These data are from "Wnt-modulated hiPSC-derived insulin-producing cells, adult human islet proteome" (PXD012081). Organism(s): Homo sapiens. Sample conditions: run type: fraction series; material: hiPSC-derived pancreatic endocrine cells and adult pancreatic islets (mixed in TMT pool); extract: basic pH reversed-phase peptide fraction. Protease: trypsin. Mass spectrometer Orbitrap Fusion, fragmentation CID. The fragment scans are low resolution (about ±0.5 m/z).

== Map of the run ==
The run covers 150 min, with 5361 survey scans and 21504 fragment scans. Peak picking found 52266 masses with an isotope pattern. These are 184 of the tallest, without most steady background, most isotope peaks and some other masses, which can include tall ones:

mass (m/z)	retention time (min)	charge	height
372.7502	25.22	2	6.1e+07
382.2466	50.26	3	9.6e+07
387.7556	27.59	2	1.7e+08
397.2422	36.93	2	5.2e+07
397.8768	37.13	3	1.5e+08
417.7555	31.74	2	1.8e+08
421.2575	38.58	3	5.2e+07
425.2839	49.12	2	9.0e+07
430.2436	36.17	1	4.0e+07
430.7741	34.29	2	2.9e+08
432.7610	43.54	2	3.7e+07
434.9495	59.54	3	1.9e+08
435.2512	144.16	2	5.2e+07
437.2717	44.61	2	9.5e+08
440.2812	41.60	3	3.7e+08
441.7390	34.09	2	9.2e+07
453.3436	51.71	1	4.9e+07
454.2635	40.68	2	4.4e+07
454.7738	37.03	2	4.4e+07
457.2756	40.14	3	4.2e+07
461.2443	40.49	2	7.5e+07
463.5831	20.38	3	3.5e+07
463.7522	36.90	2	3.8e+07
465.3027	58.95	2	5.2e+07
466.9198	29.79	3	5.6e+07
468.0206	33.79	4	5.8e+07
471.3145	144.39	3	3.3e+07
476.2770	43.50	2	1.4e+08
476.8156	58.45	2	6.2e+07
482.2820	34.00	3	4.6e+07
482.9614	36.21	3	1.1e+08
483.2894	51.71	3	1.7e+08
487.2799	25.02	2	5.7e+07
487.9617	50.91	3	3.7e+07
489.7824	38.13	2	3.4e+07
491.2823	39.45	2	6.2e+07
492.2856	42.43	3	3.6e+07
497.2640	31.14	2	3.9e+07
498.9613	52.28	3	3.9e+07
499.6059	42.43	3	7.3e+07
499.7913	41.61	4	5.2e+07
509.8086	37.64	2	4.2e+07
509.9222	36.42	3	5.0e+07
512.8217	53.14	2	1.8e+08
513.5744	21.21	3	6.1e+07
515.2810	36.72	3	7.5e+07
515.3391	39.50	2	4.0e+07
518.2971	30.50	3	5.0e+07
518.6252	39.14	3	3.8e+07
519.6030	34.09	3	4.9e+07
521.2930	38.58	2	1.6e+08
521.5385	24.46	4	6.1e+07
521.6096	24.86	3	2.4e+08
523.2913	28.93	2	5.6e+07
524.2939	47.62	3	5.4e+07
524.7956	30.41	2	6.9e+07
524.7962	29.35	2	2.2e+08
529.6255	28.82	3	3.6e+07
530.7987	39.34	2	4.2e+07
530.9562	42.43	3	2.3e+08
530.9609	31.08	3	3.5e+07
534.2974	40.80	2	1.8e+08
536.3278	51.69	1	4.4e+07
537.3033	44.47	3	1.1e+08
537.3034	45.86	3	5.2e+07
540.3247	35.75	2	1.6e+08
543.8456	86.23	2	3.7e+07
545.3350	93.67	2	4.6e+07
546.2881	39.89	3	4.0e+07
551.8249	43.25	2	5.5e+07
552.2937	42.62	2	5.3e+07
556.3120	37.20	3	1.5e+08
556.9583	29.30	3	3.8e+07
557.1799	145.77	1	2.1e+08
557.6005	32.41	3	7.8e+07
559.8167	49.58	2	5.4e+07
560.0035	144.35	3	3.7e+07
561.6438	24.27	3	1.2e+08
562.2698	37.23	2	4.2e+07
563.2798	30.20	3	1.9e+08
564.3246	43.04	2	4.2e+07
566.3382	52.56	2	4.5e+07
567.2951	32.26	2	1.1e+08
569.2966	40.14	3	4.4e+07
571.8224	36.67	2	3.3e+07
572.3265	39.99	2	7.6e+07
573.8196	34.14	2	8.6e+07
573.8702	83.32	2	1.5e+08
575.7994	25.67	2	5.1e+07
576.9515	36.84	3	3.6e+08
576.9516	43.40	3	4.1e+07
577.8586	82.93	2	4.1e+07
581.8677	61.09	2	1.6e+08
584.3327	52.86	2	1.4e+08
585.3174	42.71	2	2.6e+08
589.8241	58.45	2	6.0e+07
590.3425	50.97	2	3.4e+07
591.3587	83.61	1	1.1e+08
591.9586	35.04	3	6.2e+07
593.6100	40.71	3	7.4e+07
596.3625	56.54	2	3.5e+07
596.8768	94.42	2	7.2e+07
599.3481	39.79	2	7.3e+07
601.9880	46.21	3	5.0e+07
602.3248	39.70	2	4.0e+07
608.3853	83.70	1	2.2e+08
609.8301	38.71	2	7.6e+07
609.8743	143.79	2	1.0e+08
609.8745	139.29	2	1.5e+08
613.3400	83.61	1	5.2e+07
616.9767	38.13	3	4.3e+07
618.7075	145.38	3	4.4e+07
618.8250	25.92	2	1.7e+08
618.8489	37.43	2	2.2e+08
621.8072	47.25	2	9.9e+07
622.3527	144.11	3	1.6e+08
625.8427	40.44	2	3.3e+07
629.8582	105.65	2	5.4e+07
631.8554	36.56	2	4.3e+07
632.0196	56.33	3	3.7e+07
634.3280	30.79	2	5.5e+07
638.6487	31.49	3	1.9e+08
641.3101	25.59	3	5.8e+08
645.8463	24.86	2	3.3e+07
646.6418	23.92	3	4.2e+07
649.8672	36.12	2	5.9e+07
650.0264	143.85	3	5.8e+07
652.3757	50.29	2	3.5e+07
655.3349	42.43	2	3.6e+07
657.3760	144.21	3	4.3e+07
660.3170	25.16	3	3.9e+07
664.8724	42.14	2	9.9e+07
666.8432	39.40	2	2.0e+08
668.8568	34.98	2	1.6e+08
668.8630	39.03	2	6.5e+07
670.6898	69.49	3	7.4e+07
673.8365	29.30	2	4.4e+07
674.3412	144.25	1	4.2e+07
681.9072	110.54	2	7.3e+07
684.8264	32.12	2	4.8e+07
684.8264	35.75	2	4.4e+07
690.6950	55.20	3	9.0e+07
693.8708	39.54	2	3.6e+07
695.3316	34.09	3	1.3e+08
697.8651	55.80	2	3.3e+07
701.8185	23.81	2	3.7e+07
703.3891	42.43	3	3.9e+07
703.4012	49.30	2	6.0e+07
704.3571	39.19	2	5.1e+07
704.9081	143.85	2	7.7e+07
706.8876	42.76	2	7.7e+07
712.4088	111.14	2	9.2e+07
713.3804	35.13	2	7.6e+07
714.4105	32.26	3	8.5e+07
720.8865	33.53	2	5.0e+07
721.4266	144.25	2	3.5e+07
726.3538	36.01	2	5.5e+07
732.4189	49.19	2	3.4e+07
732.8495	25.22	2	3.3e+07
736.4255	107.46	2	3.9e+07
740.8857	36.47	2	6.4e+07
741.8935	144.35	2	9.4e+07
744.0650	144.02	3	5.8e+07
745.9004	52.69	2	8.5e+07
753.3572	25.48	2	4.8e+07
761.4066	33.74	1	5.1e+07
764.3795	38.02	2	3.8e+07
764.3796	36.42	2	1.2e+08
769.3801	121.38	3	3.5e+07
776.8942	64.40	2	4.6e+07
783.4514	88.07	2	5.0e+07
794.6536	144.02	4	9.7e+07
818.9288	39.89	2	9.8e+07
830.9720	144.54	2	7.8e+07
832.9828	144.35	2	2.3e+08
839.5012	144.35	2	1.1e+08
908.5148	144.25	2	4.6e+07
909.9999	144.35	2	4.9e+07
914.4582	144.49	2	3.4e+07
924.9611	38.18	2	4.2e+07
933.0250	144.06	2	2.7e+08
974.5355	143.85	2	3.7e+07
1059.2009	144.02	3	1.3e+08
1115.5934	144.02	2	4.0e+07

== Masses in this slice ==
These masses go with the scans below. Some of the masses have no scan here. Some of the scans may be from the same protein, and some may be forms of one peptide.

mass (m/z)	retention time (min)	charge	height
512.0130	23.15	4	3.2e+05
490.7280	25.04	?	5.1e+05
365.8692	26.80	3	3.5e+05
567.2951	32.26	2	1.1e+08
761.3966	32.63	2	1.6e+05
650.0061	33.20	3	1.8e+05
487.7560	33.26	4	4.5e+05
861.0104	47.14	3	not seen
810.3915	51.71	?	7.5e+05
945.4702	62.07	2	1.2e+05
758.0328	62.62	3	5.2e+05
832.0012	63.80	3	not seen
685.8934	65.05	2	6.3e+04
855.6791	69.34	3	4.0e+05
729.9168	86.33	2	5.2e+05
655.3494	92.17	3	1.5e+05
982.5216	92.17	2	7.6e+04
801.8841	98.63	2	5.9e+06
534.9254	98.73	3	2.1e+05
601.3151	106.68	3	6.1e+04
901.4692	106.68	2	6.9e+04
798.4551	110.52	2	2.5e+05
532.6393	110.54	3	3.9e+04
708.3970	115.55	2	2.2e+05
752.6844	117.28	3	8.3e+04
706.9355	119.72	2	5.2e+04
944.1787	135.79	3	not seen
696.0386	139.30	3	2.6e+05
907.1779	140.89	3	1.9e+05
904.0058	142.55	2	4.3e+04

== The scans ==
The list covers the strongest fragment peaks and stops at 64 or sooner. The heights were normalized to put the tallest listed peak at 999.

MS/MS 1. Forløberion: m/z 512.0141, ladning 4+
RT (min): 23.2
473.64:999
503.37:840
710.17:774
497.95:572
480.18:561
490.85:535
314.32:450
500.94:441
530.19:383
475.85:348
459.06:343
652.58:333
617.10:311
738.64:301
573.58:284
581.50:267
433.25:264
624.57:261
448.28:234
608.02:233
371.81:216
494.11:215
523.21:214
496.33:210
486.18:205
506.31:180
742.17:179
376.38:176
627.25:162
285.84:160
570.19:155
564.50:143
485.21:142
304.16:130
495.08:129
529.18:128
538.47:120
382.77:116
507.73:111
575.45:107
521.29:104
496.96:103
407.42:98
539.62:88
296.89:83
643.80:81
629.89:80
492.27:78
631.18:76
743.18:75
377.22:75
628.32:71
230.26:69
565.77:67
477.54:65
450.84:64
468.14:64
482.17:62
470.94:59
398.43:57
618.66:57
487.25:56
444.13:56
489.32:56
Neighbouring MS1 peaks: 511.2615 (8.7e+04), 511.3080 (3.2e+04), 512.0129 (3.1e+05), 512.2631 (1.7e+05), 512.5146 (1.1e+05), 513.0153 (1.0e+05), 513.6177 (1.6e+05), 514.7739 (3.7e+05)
Peptide: (tmt)-DENK(tmt)LSSAN(deam)GHEER
Posterior probability: 0.98
From: RNA-binding protein 39 (RBM39, Q14498)
Annotation: y(2) (304.16), y(5)^2 (314.32), y(6)^2 (371.81), y(7)^2 (407.42), y(3) (433.25), y(8)^2 (450.84), y(9)^2 (494.11), precursor-H2O^4 (507.73), b(5)^2 (530.19), y(4) (570.19), b(6)^2 (573.58), b(7)-H2O^2 (608.02), b(7)^2 (617.10), y(5) (627.25), y(5) iso1 (628.32), b(8)^2 (652.58), b(9)^2 (710.17), b(10)^2 (738.64), y(6) (742.17), y(6) iso1 (743.18)

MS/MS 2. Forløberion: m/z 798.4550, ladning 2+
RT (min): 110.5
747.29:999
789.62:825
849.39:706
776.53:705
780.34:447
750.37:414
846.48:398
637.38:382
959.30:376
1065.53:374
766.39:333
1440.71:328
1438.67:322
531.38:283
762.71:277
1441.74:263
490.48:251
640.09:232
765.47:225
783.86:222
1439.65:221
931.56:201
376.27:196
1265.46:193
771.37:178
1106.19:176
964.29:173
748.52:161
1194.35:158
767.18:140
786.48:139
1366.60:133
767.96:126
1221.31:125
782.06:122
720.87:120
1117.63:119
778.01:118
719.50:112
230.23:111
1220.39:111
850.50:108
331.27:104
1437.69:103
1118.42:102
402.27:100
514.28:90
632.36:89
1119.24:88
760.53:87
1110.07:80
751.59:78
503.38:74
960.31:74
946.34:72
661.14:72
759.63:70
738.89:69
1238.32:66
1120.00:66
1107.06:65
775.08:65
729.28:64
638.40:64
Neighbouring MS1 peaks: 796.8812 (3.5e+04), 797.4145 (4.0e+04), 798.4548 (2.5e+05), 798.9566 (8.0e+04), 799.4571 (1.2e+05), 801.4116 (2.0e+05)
Peptide: (tmt)-TAETDVLFNK(tmt)
Posterior probability: 0.99
From: PMS1 protein homolog 1 (PMS1, P54277)
Annotation: b(1) (331.27), y(1) (376.27), b(2) (402.27), y(2) (490.48), a(3) (503.38), b(3) (531.38), b(4) (632.36), y(3) (637.38), y(3) iso1 (638.40), b(5)-H2O (729.28), b(5) (747.29), y(4) (750.37), precursor-H2O^2 (789.62), b(6) (846.48), y(5) (849.39), y(5) iso1 (850.50), y(6)-H2O (946.34), b(7) (959.30), b(7) iso1 (960.31), y(6) (964.29), y(7) (1065.53), y(8) (1194.35), b(9) (1220.39), y(9) (1265.46)

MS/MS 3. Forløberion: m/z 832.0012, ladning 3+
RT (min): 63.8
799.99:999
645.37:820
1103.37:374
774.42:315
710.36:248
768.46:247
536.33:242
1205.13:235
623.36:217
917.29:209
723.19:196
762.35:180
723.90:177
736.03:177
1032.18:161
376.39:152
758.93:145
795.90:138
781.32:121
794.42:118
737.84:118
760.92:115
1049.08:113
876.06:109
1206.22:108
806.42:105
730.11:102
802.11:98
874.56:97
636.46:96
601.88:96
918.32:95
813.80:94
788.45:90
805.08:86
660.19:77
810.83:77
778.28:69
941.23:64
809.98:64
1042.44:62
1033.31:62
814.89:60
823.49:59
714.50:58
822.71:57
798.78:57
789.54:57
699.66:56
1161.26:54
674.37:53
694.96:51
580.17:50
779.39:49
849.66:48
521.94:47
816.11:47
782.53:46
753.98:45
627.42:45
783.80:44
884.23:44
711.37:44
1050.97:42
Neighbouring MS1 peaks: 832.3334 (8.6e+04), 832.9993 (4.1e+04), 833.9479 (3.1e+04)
Peptide: (ac)-MDPNC(cam)SC(cam)AAGVSC(cam)TC(cam)ASSC(cam)K(tmt)
Posterior probability: 0.99
From: a variant or close relative of Metallothionein-1G (MT1G, P13640)
Annotation: y(1) (376.39), y(7)^2 (521.94), y(2) (536.33), y(8)^2 (601.88), y(3) (623.36), y(9)^2 (645.37), b(5) (660.19), y(10)^2 (694.96), y(4) (710.36), y(4) iso1 (711.37), y(11)^2 (723.19), b(6)-NH3 (730.11), y(12)^2 (758.93), b(14)-H2O^2 (768.46), y(5) (781.32), y(13)^2 (794.42), y(14)^2 (874.56), y(6) (941.23), y(7) (1042.44), b(19)-H2O^2 (1050.97), y(18)^2 (1103.37), y(19)^2 (1161.26)

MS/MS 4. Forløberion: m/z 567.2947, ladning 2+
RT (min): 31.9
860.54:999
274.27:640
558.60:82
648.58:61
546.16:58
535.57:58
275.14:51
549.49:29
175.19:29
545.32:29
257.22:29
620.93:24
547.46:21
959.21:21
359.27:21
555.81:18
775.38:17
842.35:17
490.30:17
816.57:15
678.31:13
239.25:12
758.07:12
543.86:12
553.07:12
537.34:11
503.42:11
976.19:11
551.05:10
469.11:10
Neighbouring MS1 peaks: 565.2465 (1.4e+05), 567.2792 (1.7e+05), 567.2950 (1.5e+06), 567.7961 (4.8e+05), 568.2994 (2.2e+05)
Peptide: (tmt)-EMGTPDVR
Posterior probability: 0.99
From: Large ribosomal subunit protein eL31 (RPL31, P62899)
Annotation: y(1) (175.19), y(2)-NH3 (257.22), y(2) (274.27), b(1) (359.27), b(3) (547.46), precursor-H2O^2 (558.60), b(4) (648.58), b(6) (860.54)

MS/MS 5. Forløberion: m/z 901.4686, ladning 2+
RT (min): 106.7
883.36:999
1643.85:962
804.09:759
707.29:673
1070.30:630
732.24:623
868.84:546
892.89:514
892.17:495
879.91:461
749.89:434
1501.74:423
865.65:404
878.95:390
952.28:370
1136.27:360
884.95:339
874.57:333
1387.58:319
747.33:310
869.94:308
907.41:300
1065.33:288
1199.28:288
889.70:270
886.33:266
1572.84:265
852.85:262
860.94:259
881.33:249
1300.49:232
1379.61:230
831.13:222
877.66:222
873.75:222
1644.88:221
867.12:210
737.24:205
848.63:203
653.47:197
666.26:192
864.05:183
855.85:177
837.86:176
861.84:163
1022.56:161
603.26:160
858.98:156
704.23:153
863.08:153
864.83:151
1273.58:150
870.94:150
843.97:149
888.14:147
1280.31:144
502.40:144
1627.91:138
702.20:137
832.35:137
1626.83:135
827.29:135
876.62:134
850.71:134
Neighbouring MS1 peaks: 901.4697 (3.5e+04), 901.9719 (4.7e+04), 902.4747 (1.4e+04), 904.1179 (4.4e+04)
Peptide: (tmt)-ANSTEYGLASGVFTR
Posterior probability: 0.99
From: Mitochondrial 10-formyltetrahydrofolate dehydrogenase (ALDH1L2, Q3SY69)
Annotation: b(4) (603.26), y(6) (666.26), a(5) (704.23), b(5) (732.24), y(7) (737.24), precursor-H2O^2 (892.17), y(9) (907.41), b(7) (952.28), b(8) (1065.33), y(10) (1070.30), b(9) (1136.27), y(11) (1199.28), b(11) (1280.31), y(12) (1300.49), b(12) (1379.61), y(13) (1387.58), y(14) (1501.74)

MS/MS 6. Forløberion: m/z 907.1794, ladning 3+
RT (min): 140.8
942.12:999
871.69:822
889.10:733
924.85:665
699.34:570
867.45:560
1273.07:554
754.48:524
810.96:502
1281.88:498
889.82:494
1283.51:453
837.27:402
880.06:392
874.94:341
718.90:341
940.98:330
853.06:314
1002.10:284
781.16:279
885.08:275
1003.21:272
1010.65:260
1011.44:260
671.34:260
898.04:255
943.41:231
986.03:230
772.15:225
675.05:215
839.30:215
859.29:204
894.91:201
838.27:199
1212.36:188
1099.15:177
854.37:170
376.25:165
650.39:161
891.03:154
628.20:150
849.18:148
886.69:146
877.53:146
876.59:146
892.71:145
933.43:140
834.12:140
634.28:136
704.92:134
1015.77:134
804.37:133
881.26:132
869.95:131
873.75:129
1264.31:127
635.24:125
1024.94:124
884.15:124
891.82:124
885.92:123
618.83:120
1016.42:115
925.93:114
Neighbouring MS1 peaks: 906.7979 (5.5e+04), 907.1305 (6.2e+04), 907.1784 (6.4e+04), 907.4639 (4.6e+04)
Peptide: (tmt)-QIIDQDK(tmt)HALLDVTPNAVDR
Posterior probability: 0.99
From: Tight junction protein 1 (TJP1, Q07157)
Annotation: b(7)^2 or b(13)^3 (650.39), y(6) (671.34), b(4) (699.34), b(8)^2 (718.90), b(10)^2 or b(18)^3 (810.96), y(8)-NH3 (854.37), b(11)^2 (867.45), y(8) (871.69), y(14)^2 (889.82), b(12)^2 (924.85), b(14)^2 (1024.94), b(19)-H2O^2 (1264.31), b(19)^2 (1273.07), y(12) (1283.51)

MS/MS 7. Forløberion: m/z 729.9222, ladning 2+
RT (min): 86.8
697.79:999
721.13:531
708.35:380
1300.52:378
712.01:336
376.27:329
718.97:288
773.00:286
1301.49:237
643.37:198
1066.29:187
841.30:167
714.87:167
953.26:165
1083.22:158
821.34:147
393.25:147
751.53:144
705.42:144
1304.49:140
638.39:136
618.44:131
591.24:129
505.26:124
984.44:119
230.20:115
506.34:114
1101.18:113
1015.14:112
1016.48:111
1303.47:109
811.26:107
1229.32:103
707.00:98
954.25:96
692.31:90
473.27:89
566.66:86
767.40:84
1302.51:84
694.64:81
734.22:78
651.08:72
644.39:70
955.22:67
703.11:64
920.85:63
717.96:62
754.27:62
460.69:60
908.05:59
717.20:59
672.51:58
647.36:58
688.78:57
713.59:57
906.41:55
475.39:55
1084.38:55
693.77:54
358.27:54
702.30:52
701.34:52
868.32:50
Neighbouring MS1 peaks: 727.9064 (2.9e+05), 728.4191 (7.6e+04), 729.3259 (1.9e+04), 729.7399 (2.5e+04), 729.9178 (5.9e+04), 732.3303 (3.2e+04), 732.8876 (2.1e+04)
Peptide: (tmt)-GAFLSYSQK(tmt)
Posterior probability: 0.99
From: DNA-directed RNA polymerase I subunit RPA1 (POLR1A, O95602)
Annotation: y(1) (376.27), b(3) (505.26), y(3) (591.24), b(4) (618.44), b(5) (705.42), precursor-H2O^2 (721.13), y(4) (754.27), y(5) (841.30), b(6) (868.32)

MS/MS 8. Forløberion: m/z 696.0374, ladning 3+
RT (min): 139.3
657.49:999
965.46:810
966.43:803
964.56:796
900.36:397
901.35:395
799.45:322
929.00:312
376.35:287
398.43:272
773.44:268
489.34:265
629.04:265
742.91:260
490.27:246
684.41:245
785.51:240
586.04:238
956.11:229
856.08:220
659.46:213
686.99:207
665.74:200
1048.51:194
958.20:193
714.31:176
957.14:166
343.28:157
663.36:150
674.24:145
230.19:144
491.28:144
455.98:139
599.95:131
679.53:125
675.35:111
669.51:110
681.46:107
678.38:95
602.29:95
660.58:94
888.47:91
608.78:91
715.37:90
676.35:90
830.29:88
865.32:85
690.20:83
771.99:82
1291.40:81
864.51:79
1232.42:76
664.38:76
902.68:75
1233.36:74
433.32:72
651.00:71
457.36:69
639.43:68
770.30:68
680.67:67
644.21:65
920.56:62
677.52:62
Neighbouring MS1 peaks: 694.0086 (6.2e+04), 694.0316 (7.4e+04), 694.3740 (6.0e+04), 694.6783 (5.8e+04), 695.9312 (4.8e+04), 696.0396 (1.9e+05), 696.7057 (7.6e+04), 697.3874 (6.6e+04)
Peptide: (tmt)-GPC(cam)IIYNEDNGIIK(tmt) + a sodium ion in place of a proton (+21.982 Da) (site open)
Posterior probability: 0.90
From: Large ribosomal subunit protein uL4 (RPL4, P36578)
Annotation: y(1) (376.35), y(2) (489.34), b(8)^2 (599.95), y(3) (602.29), b(4)-H2O (639.43), b(9)^2 or b(4) (657.49), y(4) (659.46), y(4) iso1 (660.58), precursor-H2O^3 (690.20), b(10)^2 (714.31), b(11)^2 (742.91), b(5) (770.30), y(11)^2 (771.99), y(5) (773.44), b(12)^2 (799.45), b(13)^2 (856.08), y(6) (888.47), y(13)^2 (900.36)

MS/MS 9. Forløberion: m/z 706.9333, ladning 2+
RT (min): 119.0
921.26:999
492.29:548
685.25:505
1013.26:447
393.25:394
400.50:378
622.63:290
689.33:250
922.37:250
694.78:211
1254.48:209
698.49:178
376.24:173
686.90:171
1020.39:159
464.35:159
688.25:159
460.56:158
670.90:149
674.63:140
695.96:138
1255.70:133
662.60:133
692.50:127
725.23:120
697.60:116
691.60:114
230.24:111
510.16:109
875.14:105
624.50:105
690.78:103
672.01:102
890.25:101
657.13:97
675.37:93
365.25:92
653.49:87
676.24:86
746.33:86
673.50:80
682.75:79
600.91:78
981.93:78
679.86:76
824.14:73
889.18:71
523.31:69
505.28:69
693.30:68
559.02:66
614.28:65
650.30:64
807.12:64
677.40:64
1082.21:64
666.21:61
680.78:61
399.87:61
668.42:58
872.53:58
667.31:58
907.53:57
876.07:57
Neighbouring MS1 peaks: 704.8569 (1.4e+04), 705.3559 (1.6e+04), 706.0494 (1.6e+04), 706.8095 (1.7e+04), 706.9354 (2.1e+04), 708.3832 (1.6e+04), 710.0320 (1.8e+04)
Peptide: (tmt)-YVPVTTFK(tmt)
Posterior probability: 0.99
From: Large ribosomal subunit protein eL31 (RPL31, P62899)
Annotation: a(1) (365.25), y(1) (376.24), b(1) (393.25), a(2) (464.35), b(2) (492.29), y(2)-H2O (505.28), y(2) (523.31), b(4) (688.25), precursor-H2O^2 (697.60), y(4) (725.23), b(6)-H2O (872.53), b(6) (890.25), y(6) (921.26), y(6) iso1 (922.37), y(7) (1020.39)

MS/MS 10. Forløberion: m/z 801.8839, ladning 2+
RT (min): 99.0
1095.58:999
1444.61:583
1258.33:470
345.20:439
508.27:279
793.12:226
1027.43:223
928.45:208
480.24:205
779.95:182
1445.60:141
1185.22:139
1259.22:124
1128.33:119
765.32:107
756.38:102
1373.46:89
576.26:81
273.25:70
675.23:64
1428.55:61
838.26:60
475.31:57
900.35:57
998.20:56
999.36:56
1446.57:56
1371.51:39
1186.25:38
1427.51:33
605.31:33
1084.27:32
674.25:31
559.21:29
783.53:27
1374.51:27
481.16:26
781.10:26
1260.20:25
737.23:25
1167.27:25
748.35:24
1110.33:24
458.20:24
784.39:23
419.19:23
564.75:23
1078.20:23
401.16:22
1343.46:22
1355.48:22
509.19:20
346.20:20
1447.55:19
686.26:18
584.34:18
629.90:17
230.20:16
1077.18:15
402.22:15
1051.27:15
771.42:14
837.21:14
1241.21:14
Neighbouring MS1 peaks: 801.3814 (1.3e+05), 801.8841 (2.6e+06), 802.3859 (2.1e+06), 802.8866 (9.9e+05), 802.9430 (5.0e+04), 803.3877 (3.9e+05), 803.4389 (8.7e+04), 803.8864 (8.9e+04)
Peptide: (tmt)-DYPC(cam)YVTGWGR
Posterior probability: 0.99
From: Chymotrypsin-C (CTRC, Q99895)
Annotation: b(1) (345.20), y(3)-NH3 (401.16), y(4)-NH3 (458.20), y(4) (475.31), a(2) (480.24), b(2) (508.27), b(2) iso1 (509.19), y(5)-NH3 (559.21), y(5) (576.26), b(3) (605.31), y(6) (675.23), a(4) (737.23), b(4) (765.32), precursor-H2O^2 (793.12), y(7) (838.26), a(5) (900.35), b(5) (928.45), b(6) (1027.43), y(9) (1095.58), b(7)-H2O (1110.33), b(7) (1128.33), b(8) (1185.22), b(8) iso1 (1186.25), y(10) (1258.33), y(10) iso1 (1259.22), b(9) (1371.51), b(10) (1428.55)

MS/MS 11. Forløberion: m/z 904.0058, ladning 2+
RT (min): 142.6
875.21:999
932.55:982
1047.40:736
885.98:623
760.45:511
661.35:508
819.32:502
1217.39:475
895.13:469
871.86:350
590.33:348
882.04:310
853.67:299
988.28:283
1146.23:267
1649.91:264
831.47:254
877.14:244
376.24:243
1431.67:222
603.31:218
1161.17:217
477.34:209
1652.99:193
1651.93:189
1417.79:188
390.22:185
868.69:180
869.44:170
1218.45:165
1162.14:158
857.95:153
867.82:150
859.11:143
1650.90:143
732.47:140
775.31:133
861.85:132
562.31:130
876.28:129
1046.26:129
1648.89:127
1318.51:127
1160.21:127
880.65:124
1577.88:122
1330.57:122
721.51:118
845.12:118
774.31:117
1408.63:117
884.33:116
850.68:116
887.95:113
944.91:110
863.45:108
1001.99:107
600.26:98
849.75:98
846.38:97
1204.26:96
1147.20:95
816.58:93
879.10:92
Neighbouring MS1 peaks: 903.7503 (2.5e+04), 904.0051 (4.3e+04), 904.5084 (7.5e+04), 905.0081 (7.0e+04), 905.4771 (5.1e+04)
Peptide: (tmt)-C(cam)SIAVDISENLK(tmt)
Posterior probability: 0.99
From: Ribonuclease P protein subunit p38 (RPP38, P78345)
Annotation: y(1) (376.24), b(1) (390.22), b(2) (477.34), a(3) (562.31), b(3) (590.33), y(3) (603.31), b(4) (661.35), y(4) (732.47), b(5) (760.45), y(5) (819.32), b(6) (875.21), b(6) iso1 (876.28), precursor-H2O^2 (895.13), y(6) (932.55), b(7) (988.28), y(7) (1047.40), y(9) (1217.39), y(9) iso1 (1218.45), b(10) (1318.51), y(10) (1330.57), y(11) (1417.79), b(11) (1431.67)

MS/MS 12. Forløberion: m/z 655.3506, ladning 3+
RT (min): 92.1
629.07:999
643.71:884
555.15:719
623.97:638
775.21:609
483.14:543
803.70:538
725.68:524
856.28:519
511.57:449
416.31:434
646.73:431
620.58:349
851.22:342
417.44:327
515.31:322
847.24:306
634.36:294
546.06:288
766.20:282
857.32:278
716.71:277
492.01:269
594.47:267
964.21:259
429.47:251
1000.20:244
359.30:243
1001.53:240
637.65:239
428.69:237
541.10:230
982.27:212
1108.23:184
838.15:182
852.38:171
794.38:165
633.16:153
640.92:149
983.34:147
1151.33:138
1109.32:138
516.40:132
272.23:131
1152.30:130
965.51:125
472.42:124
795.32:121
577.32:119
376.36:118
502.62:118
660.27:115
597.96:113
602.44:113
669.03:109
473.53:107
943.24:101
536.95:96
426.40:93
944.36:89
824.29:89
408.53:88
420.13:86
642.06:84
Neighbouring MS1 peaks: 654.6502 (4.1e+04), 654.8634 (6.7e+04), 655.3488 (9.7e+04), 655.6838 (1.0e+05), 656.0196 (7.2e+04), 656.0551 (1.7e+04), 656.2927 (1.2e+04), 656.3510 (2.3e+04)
Peptide: (tmt)-TTTSSSGLGSPMIVGSPR
Posterior probability: 0.99
From: Myeloid-associated differentiation marker (MYADM, Q96S97)
Annotation: y(2) (272.23), y(3) (359.30), y(4) (416.31), y(8)^2 (428.69), y(9)^2 (472.42), b(9)^2 (511.57), y(5) (515.31), y(5) iso1 (516.40), b(10)^2 (555.15), b(11)-H2O^2 (594.47), y(13)^2 (629.07), b(12)^2 (669.03), b(13)^2 (725.68), b(14)^2 (775.21), b(6) (794.38), b(15)^2 (803.70), b(16)^2 (847.24), b(7) (851.22), b(7) iso1 (852.38), y(8) (856.28), y(8) iso1 (857.32), y(9) (943.24)

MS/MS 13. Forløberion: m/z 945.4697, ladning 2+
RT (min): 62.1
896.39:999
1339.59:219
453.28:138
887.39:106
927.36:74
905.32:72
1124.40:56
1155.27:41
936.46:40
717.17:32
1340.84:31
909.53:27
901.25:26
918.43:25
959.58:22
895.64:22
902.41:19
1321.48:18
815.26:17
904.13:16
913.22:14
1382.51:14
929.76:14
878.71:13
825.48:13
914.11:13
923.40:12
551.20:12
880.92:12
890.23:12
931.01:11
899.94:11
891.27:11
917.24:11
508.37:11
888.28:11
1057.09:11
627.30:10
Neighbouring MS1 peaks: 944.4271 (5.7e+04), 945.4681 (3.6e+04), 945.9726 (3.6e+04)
Peptide: not identified

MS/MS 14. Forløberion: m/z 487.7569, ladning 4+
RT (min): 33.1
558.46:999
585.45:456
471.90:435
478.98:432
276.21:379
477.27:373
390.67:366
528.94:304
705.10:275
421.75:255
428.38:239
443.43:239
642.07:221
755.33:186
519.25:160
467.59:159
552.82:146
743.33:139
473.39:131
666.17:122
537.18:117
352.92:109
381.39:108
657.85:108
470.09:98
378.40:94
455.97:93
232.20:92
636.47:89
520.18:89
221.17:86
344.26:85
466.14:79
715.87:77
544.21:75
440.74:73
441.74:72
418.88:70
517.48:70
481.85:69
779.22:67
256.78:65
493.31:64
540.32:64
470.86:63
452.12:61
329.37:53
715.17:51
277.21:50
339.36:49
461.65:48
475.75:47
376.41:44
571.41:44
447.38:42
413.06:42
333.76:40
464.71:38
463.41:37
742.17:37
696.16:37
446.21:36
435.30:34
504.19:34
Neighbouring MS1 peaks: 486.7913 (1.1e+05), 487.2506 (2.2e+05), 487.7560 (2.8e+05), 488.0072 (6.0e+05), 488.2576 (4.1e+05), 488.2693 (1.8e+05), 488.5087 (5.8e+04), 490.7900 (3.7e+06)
Peptide: (tmt)-NPVHNGHALLM(ox)QDTR
Posterior probability: 0.99
From: Bifunctional 3'-phosphoadenosine 5'-phosphosulfate synthase 2 (PAPSS2, O95340)
Annotation: y(2) (276.21), b(1) (344.26), b(9)^3 or y(6)^2 (390.67), b(10)^3 (428.38), y(8)-H2O^2 (473.39), b(11)^3 (477.27), b(7)^2 (493.31), y(4) (519.25), b(8)^2 (528.94), b(3) (540.32), b(13)^3 (558.46), b(9)^2 (585.45), y(11)^2 (636.47), b(10)^2 (642.07), y(5) (666.17), y(12)^2 (705.10)

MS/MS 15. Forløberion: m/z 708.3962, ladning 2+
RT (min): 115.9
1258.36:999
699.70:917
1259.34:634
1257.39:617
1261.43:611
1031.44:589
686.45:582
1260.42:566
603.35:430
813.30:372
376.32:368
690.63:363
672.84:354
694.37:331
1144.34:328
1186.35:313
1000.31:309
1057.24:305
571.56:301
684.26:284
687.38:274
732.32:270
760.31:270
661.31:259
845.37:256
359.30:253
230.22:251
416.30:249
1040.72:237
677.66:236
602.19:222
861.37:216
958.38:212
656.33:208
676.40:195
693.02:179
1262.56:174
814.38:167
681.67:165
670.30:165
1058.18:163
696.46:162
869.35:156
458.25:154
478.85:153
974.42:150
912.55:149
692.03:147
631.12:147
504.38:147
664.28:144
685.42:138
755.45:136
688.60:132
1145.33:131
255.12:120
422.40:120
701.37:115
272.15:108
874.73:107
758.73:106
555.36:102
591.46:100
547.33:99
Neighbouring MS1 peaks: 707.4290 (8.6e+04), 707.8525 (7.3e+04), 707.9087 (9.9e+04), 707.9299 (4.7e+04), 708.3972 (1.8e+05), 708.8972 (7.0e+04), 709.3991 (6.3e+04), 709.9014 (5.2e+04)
Peptide: (tmt)-GEMNVTLGIPR
Posterior probability: 0.99
From: DNA-directed RNA polymerase I subunit RPA1 (POLR1A, O95602)
Annotation: y(2)-NH3 (255.12), y(2) (272.15), b(2) (416.30), b(3) (547.33), y(5) (555.36), y(6) (656.33), b(4) (661.31), precursor-H2O^2 (699.70), y(7) (755.45), b(5) (760.31), b(6) (861.37), y(8) (869.35), b(7) (974.42), y(9) (1000.31), b(8) (1031.44), b(9) (1144.34), b(9) iso1 (1145.33)

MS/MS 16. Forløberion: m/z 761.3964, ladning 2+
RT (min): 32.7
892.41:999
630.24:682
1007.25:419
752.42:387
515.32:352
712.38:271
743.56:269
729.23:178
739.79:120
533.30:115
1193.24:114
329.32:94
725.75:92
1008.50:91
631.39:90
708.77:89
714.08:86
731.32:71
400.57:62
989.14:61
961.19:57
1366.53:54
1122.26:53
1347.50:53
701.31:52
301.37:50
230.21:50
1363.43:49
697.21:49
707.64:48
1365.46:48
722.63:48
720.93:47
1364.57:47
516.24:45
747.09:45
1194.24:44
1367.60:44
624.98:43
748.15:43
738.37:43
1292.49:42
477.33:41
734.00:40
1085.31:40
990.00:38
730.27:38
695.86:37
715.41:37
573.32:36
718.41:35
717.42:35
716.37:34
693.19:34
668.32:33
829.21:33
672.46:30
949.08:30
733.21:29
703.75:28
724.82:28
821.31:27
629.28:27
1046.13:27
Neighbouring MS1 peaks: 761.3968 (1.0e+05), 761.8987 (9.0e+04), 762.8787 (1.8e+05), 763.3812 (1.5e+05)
Peptide: (tmt)-VADN(deam)AQQQYVR
Posterior probability: 0.99
From: ATP-dependent RNA helicase DDX54 (DDX54, Q8TDD1)
Annotation: b(1) (329.32), b(3) (515.32), b(3) iso1 (516.24), b(4) (630.24), b(4) iso1 (631.39), y(5) (693.19), b(5) (701.31), precursor-H2O^2 (752.42), y(6) (821.31), b(6) (829.21), y(7) (892.41), y(8) (1007.25), b(8) (1085.31), y(10) (1193.24), y(10) iso1 (1194.24), b(10) (1347.50)

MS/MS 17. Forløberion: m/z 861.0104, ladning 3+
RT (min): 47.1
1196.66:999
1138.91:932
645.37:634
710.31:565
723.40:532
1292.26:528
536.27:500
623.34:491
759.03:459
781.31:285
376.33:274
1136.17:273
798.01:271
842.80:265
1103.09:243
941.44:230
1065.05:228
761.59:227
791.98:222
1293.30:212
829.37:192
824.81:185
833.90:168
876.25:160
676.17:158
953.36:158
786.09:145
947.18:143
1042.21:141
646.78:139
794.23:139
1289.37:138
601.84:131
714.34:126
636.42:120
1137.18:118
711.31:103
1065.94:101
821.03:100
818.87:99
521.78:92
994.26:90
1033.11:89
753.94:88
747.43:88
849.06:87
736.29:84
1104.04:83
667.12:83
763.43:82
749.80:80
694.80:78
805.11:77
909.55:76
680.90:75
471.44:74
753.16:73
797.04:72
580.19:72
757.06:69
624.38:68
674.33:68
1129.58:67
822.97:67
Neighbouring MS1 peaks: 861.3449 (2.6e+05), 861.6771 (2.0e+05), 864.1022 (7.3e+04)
Peptide: (ac)-M(ox)DPNC(cam)SC(cam)AAAGVSC(cam)TC(cam)ASSC(cam)K(tmt)
Posterior probability: 0.99
From: Metallothionein-1G (MT1G, P13640)
Annotation: y(1) (376.33), y(6)^2 (471.44), y(7)^2 (521.78), y(2) (536.27), y(8)^2 (601.84), y(3) (623.34), y(3) iso1 (624.38), y(9)^2 (645.37), b(12)^2 (646.78), b(5) (676.17), y(10)^2 (694.80), y(4) (710.31), y(4) iso1 (711.31), y(11)^2 (723.40), y(12)-H2O^2 (749.80), y(12)^2 (759.03), y(5) (781.31), y(13)^2 (794.23), b(15)^2 or y(14)-H2O^2 (821.03), y(6) (941.44), y(16)^2 (953.36), b(8) (994.26), y(19)^2 (1138.91), y(20)^2 (1196.66), y(9) (1289.37)

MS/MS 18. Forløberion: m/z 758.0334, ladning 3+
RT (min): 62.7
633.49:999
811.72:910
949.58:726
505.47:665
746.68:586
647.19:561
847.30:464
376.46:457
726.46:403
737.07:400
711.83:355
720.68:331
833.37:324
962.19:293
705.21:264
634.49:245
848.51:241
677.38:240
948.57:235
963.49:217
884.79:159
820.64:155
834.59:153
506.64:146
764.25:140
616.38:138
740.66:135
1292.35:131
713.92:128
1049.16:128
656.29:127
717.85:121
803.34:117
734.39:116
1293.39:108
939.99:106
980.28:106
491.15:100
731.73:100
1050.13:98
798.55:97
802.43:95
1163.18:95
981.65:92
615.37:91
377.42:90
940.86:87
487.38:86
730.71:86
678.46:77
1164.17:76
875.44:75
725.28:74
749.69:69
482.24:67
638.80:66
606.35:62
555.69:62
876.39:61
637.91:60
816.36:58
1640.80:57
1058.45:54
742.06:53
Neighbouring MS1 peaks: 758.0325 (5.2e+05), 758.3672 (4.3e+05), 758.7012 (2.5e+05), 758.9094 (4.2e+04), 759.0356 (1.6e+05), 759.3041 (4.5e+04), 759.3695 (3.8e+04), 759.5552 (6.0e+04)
Peptide: (tmt)-EC(cam)SAGLDSNEM(ox)SLQEK(tmt)
Posterior probability: 0.99
From: HEAT repeat-containing protein 3 (HEATR3, Q7Z4Q2)
Annotation: y(1) (376.46), y(1) iso1 (377.42), y(2)-H2O (487.38), y(6)^2 or a(2) (491.15), y(2) (505.47), y(2) iso1 (506.64), y(7)^2 (555.69), b(3) (606.35), y(3)-H2O (615.37), y(3)-NH3 (616.38), y(3) (633.49), y(3) iso1 (634.49), b(10)-H2O^2 (637.91), b(10)^2 (647.19), y(9)^2 (656.29), b(4) (677.38), b(4) iso1 (678.46), b(11)^2 (720.68), b(5) (734.39), y(4) (746.68), b(12)^2 (764.25), y(12)^2 (798.55), b(13)-H2O^2 (811.72), b(13)^2 (820.64), y(5) (833.37), b(6) (847.30), b(14)-H2O^2 (875.44), b(14)^2 (884.79), b(15)-H2O^2 (939.99), y(6)-NH3 (963.49)

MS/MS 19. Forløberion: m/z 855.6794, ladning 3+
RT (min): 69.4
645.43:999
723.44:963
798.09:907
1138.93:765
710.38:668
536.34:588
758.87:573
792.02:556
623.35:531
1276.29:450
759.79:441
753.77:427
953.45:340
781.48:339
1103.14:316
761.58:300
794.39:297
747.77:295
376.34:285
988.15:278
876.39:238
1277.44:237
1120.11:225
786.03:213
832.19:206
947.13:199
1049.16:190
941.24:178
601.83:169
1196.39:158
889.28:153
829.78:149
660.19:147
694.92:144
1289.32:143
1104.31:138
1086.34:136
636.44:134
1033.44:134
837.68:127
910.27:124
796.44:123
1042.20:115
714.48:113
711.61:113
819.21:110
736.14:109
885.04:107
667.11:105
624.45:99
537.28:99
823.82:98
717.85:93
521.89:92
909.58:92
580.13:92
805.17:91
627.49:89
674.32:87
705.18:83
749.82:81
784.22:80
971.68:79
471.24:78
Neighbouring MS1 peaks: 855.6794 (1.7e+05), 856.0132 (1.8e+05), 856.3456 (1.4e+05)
Compared with scan 17, the neutral mass is about 15.99 Da lighter. Shared peaks include that scan's y(9)^2, y(10)^2, y(11)^2, y(12)^2, y(13)^2, y(16)^2, y(19)^2 and y(20)^2. Moved by the same mass: that scan's b(5) to 660.19.
Peptide: (ac)-MDPNC(cam)SC(cam)AAAGVSC(cam)TC(cam)ASSC(cam)K(tmt)
Posterior probability: 0.99
From: Metallothionein-1G (MT1G, P13640)
Annotation: y(1) (376.34), y(6)^2 (471.24), y(7)^2 (521.89), y(2) (536.34), y(2) iso1 (537.28), y(8)^2 (601.83), y(3) (623.35), y(3) iso1 (624.45), y(9)^2 (645.43), b(5) (660.19), y(10)^2 (694.92), y(4) (710.38), y(11)^2 (723.44), y(12)^2 (758.87), y(5) (781.48), y(13)^2 (794.39), y(14)^2 (829.78), b(7)-H2O (889.28), y(15)^2 (910.27), y(16)^2 (953.45), b(18)^2 (971.68), y(17)^2 (1033.44), b(9) (1049.16), y(19)^2 (1138.93), y(20)^2 (1196.39), b(12) (1276.29), b(12) iso1 (1277.44)

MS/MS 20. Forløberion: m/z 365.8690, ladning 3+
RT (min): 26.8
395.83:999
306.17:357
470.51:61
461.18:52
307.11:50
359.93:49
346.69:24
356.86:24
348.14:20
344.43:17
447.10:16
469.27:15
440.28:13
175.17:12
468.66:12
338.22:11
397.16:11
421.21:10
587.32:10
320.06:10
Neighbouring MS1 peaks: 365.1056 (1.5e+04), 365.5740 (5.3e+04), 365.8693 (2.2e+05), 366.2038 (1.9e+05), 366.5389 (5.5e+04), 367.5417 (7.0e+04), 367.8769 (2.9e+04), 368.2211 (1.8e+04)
Peptide: (tmt)-RAFADMR
Posterior probability: 0.98
From: Protein Wnt-11 (WNT11, O96014)
Annotation: y(2) (306.17), y(6)-H2O^2 (346.69), precursor-H2O^3 (359.93), b(5)^2 (395.83), b(6)^2 (461.18)

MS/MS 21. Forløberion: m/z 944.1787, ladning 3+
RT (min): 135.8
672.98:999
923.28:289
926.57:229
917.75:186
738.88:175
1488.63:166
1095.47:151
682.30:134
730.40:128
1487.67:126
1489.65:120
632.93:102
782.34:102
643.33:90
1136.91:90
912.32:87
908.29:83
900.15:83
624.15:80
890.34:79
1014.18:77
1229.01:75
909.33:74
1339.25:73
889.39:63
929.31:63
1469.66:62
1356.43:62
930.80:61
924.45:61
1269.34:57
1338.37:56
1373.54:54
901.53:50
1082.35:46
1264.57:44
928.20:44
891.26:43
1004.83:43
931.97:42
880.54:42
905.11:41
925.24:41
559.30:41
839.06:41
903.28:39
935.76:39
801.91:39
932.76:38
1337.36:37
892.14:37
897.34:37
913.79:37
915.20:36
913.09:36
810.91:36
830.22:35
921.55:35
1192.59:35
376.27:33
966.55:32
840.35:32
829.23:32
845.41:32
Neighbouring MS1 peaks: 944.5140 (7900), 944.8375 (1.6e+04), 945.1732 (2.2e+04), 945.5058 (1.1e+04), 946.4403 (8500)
Peptide: (tmt)-SLEPEDEVEDDPK(tmt)VTLEAK(tmt)
Posterior probability: 0.90
From: T-box transcription factor TBX2 (TBX2, Q13207)
Annotation: y(1) (376.27), y(7)^2 (624.15), y(9)^2 (730.40), y(6) (889.39), b(6) (900.15), y(12)^2 (901.53), y(16)^2 (1136.91), b(11) (1487.67)

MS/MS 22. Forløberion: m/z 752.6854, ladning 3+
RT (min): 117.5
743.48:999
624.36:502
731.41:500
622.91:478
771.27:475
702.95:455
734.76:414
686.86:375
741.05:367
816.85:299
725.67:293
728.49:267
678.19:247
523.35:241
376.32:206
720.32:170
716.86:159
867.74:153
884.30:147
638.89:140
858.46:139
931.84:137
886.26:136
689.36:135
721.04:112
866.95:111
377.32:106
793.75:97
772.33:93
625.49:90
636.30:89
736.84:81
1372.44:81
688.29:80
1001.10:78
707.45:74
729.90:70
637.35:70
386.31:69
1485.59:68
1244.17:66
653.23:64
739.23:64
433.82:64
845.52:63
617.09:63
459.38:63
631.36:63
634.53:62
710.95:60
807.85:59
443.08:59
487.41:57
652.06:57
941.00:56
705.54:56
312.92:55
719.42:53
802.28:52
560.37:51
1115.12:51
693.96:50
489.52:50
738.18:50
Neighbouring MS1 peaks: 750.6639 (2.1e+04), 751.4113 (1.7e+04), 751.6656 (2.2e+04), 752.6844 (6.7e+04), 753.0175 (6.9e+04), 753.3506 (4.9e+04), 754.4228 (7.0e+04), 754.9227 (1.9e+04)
Peptide: (tmt)-DM(ox)C(cam)SFDNEQLFTM(ox)K(tmt)
Posterior probability: 0.99
From: Protein kinase C iota type (PRKCI, P41743)
Annotation: y(3)^2 (312.92), y(1) (376.32), y(4)^2 (386.31), y(2) (523.35), b(8)^2 (622.91), y(3) (624.36), y(3) iso1 (625.49), b(3) (652.06), b(9)-H2O^2 or b(9)-NH3^2 (678.19), b(9)^2 (686.86), b(4) (739.23), b(10)^2 (743.48), y(4) (771.27), y(4) iso1 (772.33), b(11)-H2O^2 (807.85), b(11)^2 (816.85), b(12)-H2O^2 or a(5) (858.46), b(12)^2 (867.74), y(5) (884.30), b(5) (886.26), b(13)-H2O^2 (931.84), b(13)^2 (941.00), b(9) (1372.44), b(10) (1485.59)

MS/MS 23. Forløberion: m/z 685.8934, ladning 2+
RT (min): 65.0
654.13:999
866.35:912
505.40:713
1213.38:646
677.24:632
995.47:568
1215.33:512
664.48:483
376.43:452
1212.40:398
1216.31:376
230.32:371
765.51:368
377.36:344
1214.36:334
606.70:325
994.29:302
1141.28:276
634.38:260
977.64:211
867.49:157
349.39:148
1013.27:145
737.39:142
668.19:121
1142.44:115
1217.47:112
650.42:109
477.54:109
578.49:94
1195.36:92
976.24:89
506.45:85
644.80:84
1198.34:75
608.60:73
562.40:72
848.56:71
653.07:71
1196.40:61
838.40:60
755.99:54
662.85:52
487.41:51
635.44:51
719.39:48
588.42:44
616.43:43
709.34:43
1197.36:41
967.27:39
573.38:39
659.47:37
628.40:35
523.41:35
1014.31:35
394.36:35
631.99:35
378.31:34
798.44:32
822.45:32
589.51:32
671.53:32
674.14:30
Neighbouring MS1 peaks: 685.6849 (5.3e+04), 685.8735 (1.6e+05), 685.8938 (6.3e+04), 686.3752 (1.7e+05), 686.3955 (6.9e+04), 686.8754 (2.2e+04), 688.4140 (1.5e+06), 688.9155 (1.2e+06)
Peptide: (tmt)-FEGSLMTK(tmt)
Posterior probability: 0.45
Close rivals: something else 0.55
From: Neuronal acetylcholine receptor subunit beta-3 (CHRNB3, Q05901), if the peptide is right
Annotation: a(1) (349.39), y(1) (376.43), y(2) (477.54), y(3) (608.60), b(4) (650.42), precursor-H2O^2 (677.24), y(6)-NH3 (848.56), b(7)-H2O or y(7)-NH3 (977.64), y(7) (994.29), b(7) (995.47)

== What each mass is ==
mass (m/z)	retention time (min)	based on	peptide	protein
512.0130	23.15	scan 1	(tmt)-DENK(tmt)LSSAN(deam)GHEER	RBM39
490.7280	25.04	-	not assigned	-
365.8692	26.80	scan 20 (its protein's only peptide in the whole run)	(tmt)-RAFADMR	WNT11 (rests on one peptide)
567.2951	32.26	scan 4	(tmt)-EMGTPDVR	RPL31
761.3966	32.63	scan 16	(tmt)-VADN(deam)AQQQYVR	DDX54
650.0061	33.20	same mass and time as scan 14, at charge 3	(tmt)-NPVHNGHALLM(ox)QDTR	PAPSS2
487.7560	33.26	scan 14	(tmt)-NPVHNGHALLM(ox)QDTR	PAPSS2
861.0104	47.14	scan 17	(ac)-M(ox)DPNC(cam)SC(cam)AAAGVSC(cam)TC(cam)ASSC(cam)K(tmt)	MT1G
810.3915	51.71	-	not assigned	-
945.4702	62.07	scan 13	not assigned	-
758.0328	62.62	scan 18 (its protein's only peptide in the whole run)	(tmt)-EC(cam)SAGLDSNEM(ox)SLQEK(tmt)	HEATR3 (rests on one peptide)
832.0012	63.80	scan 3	(ac)-MDPNC(cam)SC(cam)AAGVSC(cam)TC(cam)ASSC(cam)K(tmt)	a variant or close relative of MT1G
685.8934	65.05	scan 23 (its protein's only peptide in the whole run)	(tmt)-FEGSLMTK(tmt) (only a guess)	CHRNB3, if the peptide is right (rests on one peptide)
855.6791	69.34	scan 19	(ac)-MDPNC(cam)SC(cam)AAAGVSC(cam)TC(cam)ASSC(cam)K(tmt)	MT1G
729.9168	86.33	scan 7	(tmt)-GAFLSYSQK(tmt)	POLR1A
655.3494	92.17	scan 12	(tmt)-TTTSSSGLGSPMIVGSPR	MYADM
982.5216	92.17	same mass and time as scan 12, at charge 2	(tmt)-TTTSSSGLGSPMIVGSPR	MYADM
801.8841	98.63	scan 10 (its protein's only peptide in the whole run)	(tmt)-DYPC(cam)YVTGWGR	CTRC (rests on one peptide)
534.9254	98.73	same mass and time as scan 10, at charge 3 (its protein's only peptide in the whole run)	(tmt)-DYPC(cam)YVTGWGR	CTRC (rests on one peptide)
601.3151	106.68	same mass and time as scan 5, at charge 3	(tmt)-ANSTEYGLASGVFTR	ALDH1L2
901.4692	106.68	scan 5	(tmt)-ANSTEYGLASGVFTR	ALDH1L2
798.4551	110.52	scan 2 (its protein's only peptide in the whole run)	(tmt)-TAETDVLFNK(tmt)	PMS1 (rests on one peptide)
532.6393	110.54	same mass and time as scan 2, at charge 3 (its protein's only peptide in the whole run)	(tmt)-TAETDVLFNK(tmt)	PMS1 (rests on one peptide)
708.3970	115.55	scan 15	(tmt)-GEMNVTLGIPR	POLR1A
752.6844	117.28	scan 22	(tmt)-DM(ox)C(cam)SFDNEQLFTM(ox)K(tmt)	PRKCI
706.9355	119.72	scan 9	(tmt)-YVPVTTFK(tmt)	RPL31
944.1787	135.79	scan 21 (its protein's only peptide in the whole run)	(tmt)-SLEPEDEVEDDPK(tmt)VTLEAK(tmt)	TBX2 (rests on one peptide)
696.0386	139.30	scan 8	(tmt)-GPC(cam)IIYNEDNGIIK(tmt) with a sodium ion in place of a proton (+21.982 Da) (unlocalised)	RPL4
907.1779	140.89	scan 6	(tmt)-QIIDQDK(tmt)HALLDVTPNAVDR	TJP1
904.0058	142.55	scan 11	(tmt)-C(cam)SIAVDISENLK(tmt)	RPP38

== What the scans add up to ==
- Scans 3, 17 and 19: 2 peptides of Metallothionein-1G (MT1G, P13640) or of its close relatives.
- Scans 4 and 9: 2 peptides of Large ribosomal subunit protein eL31 (RPL31, P62899). These scans cover residues 56-63 and 108-115 of its 125 residues.
- Scans 7 and 15: 2 peptides of DNA-directed RNA polymerase I subunit RPA1 (POLR1A, O95602). These scans cover residues 1087-1095 and 1237-1247 of its 1720 residues.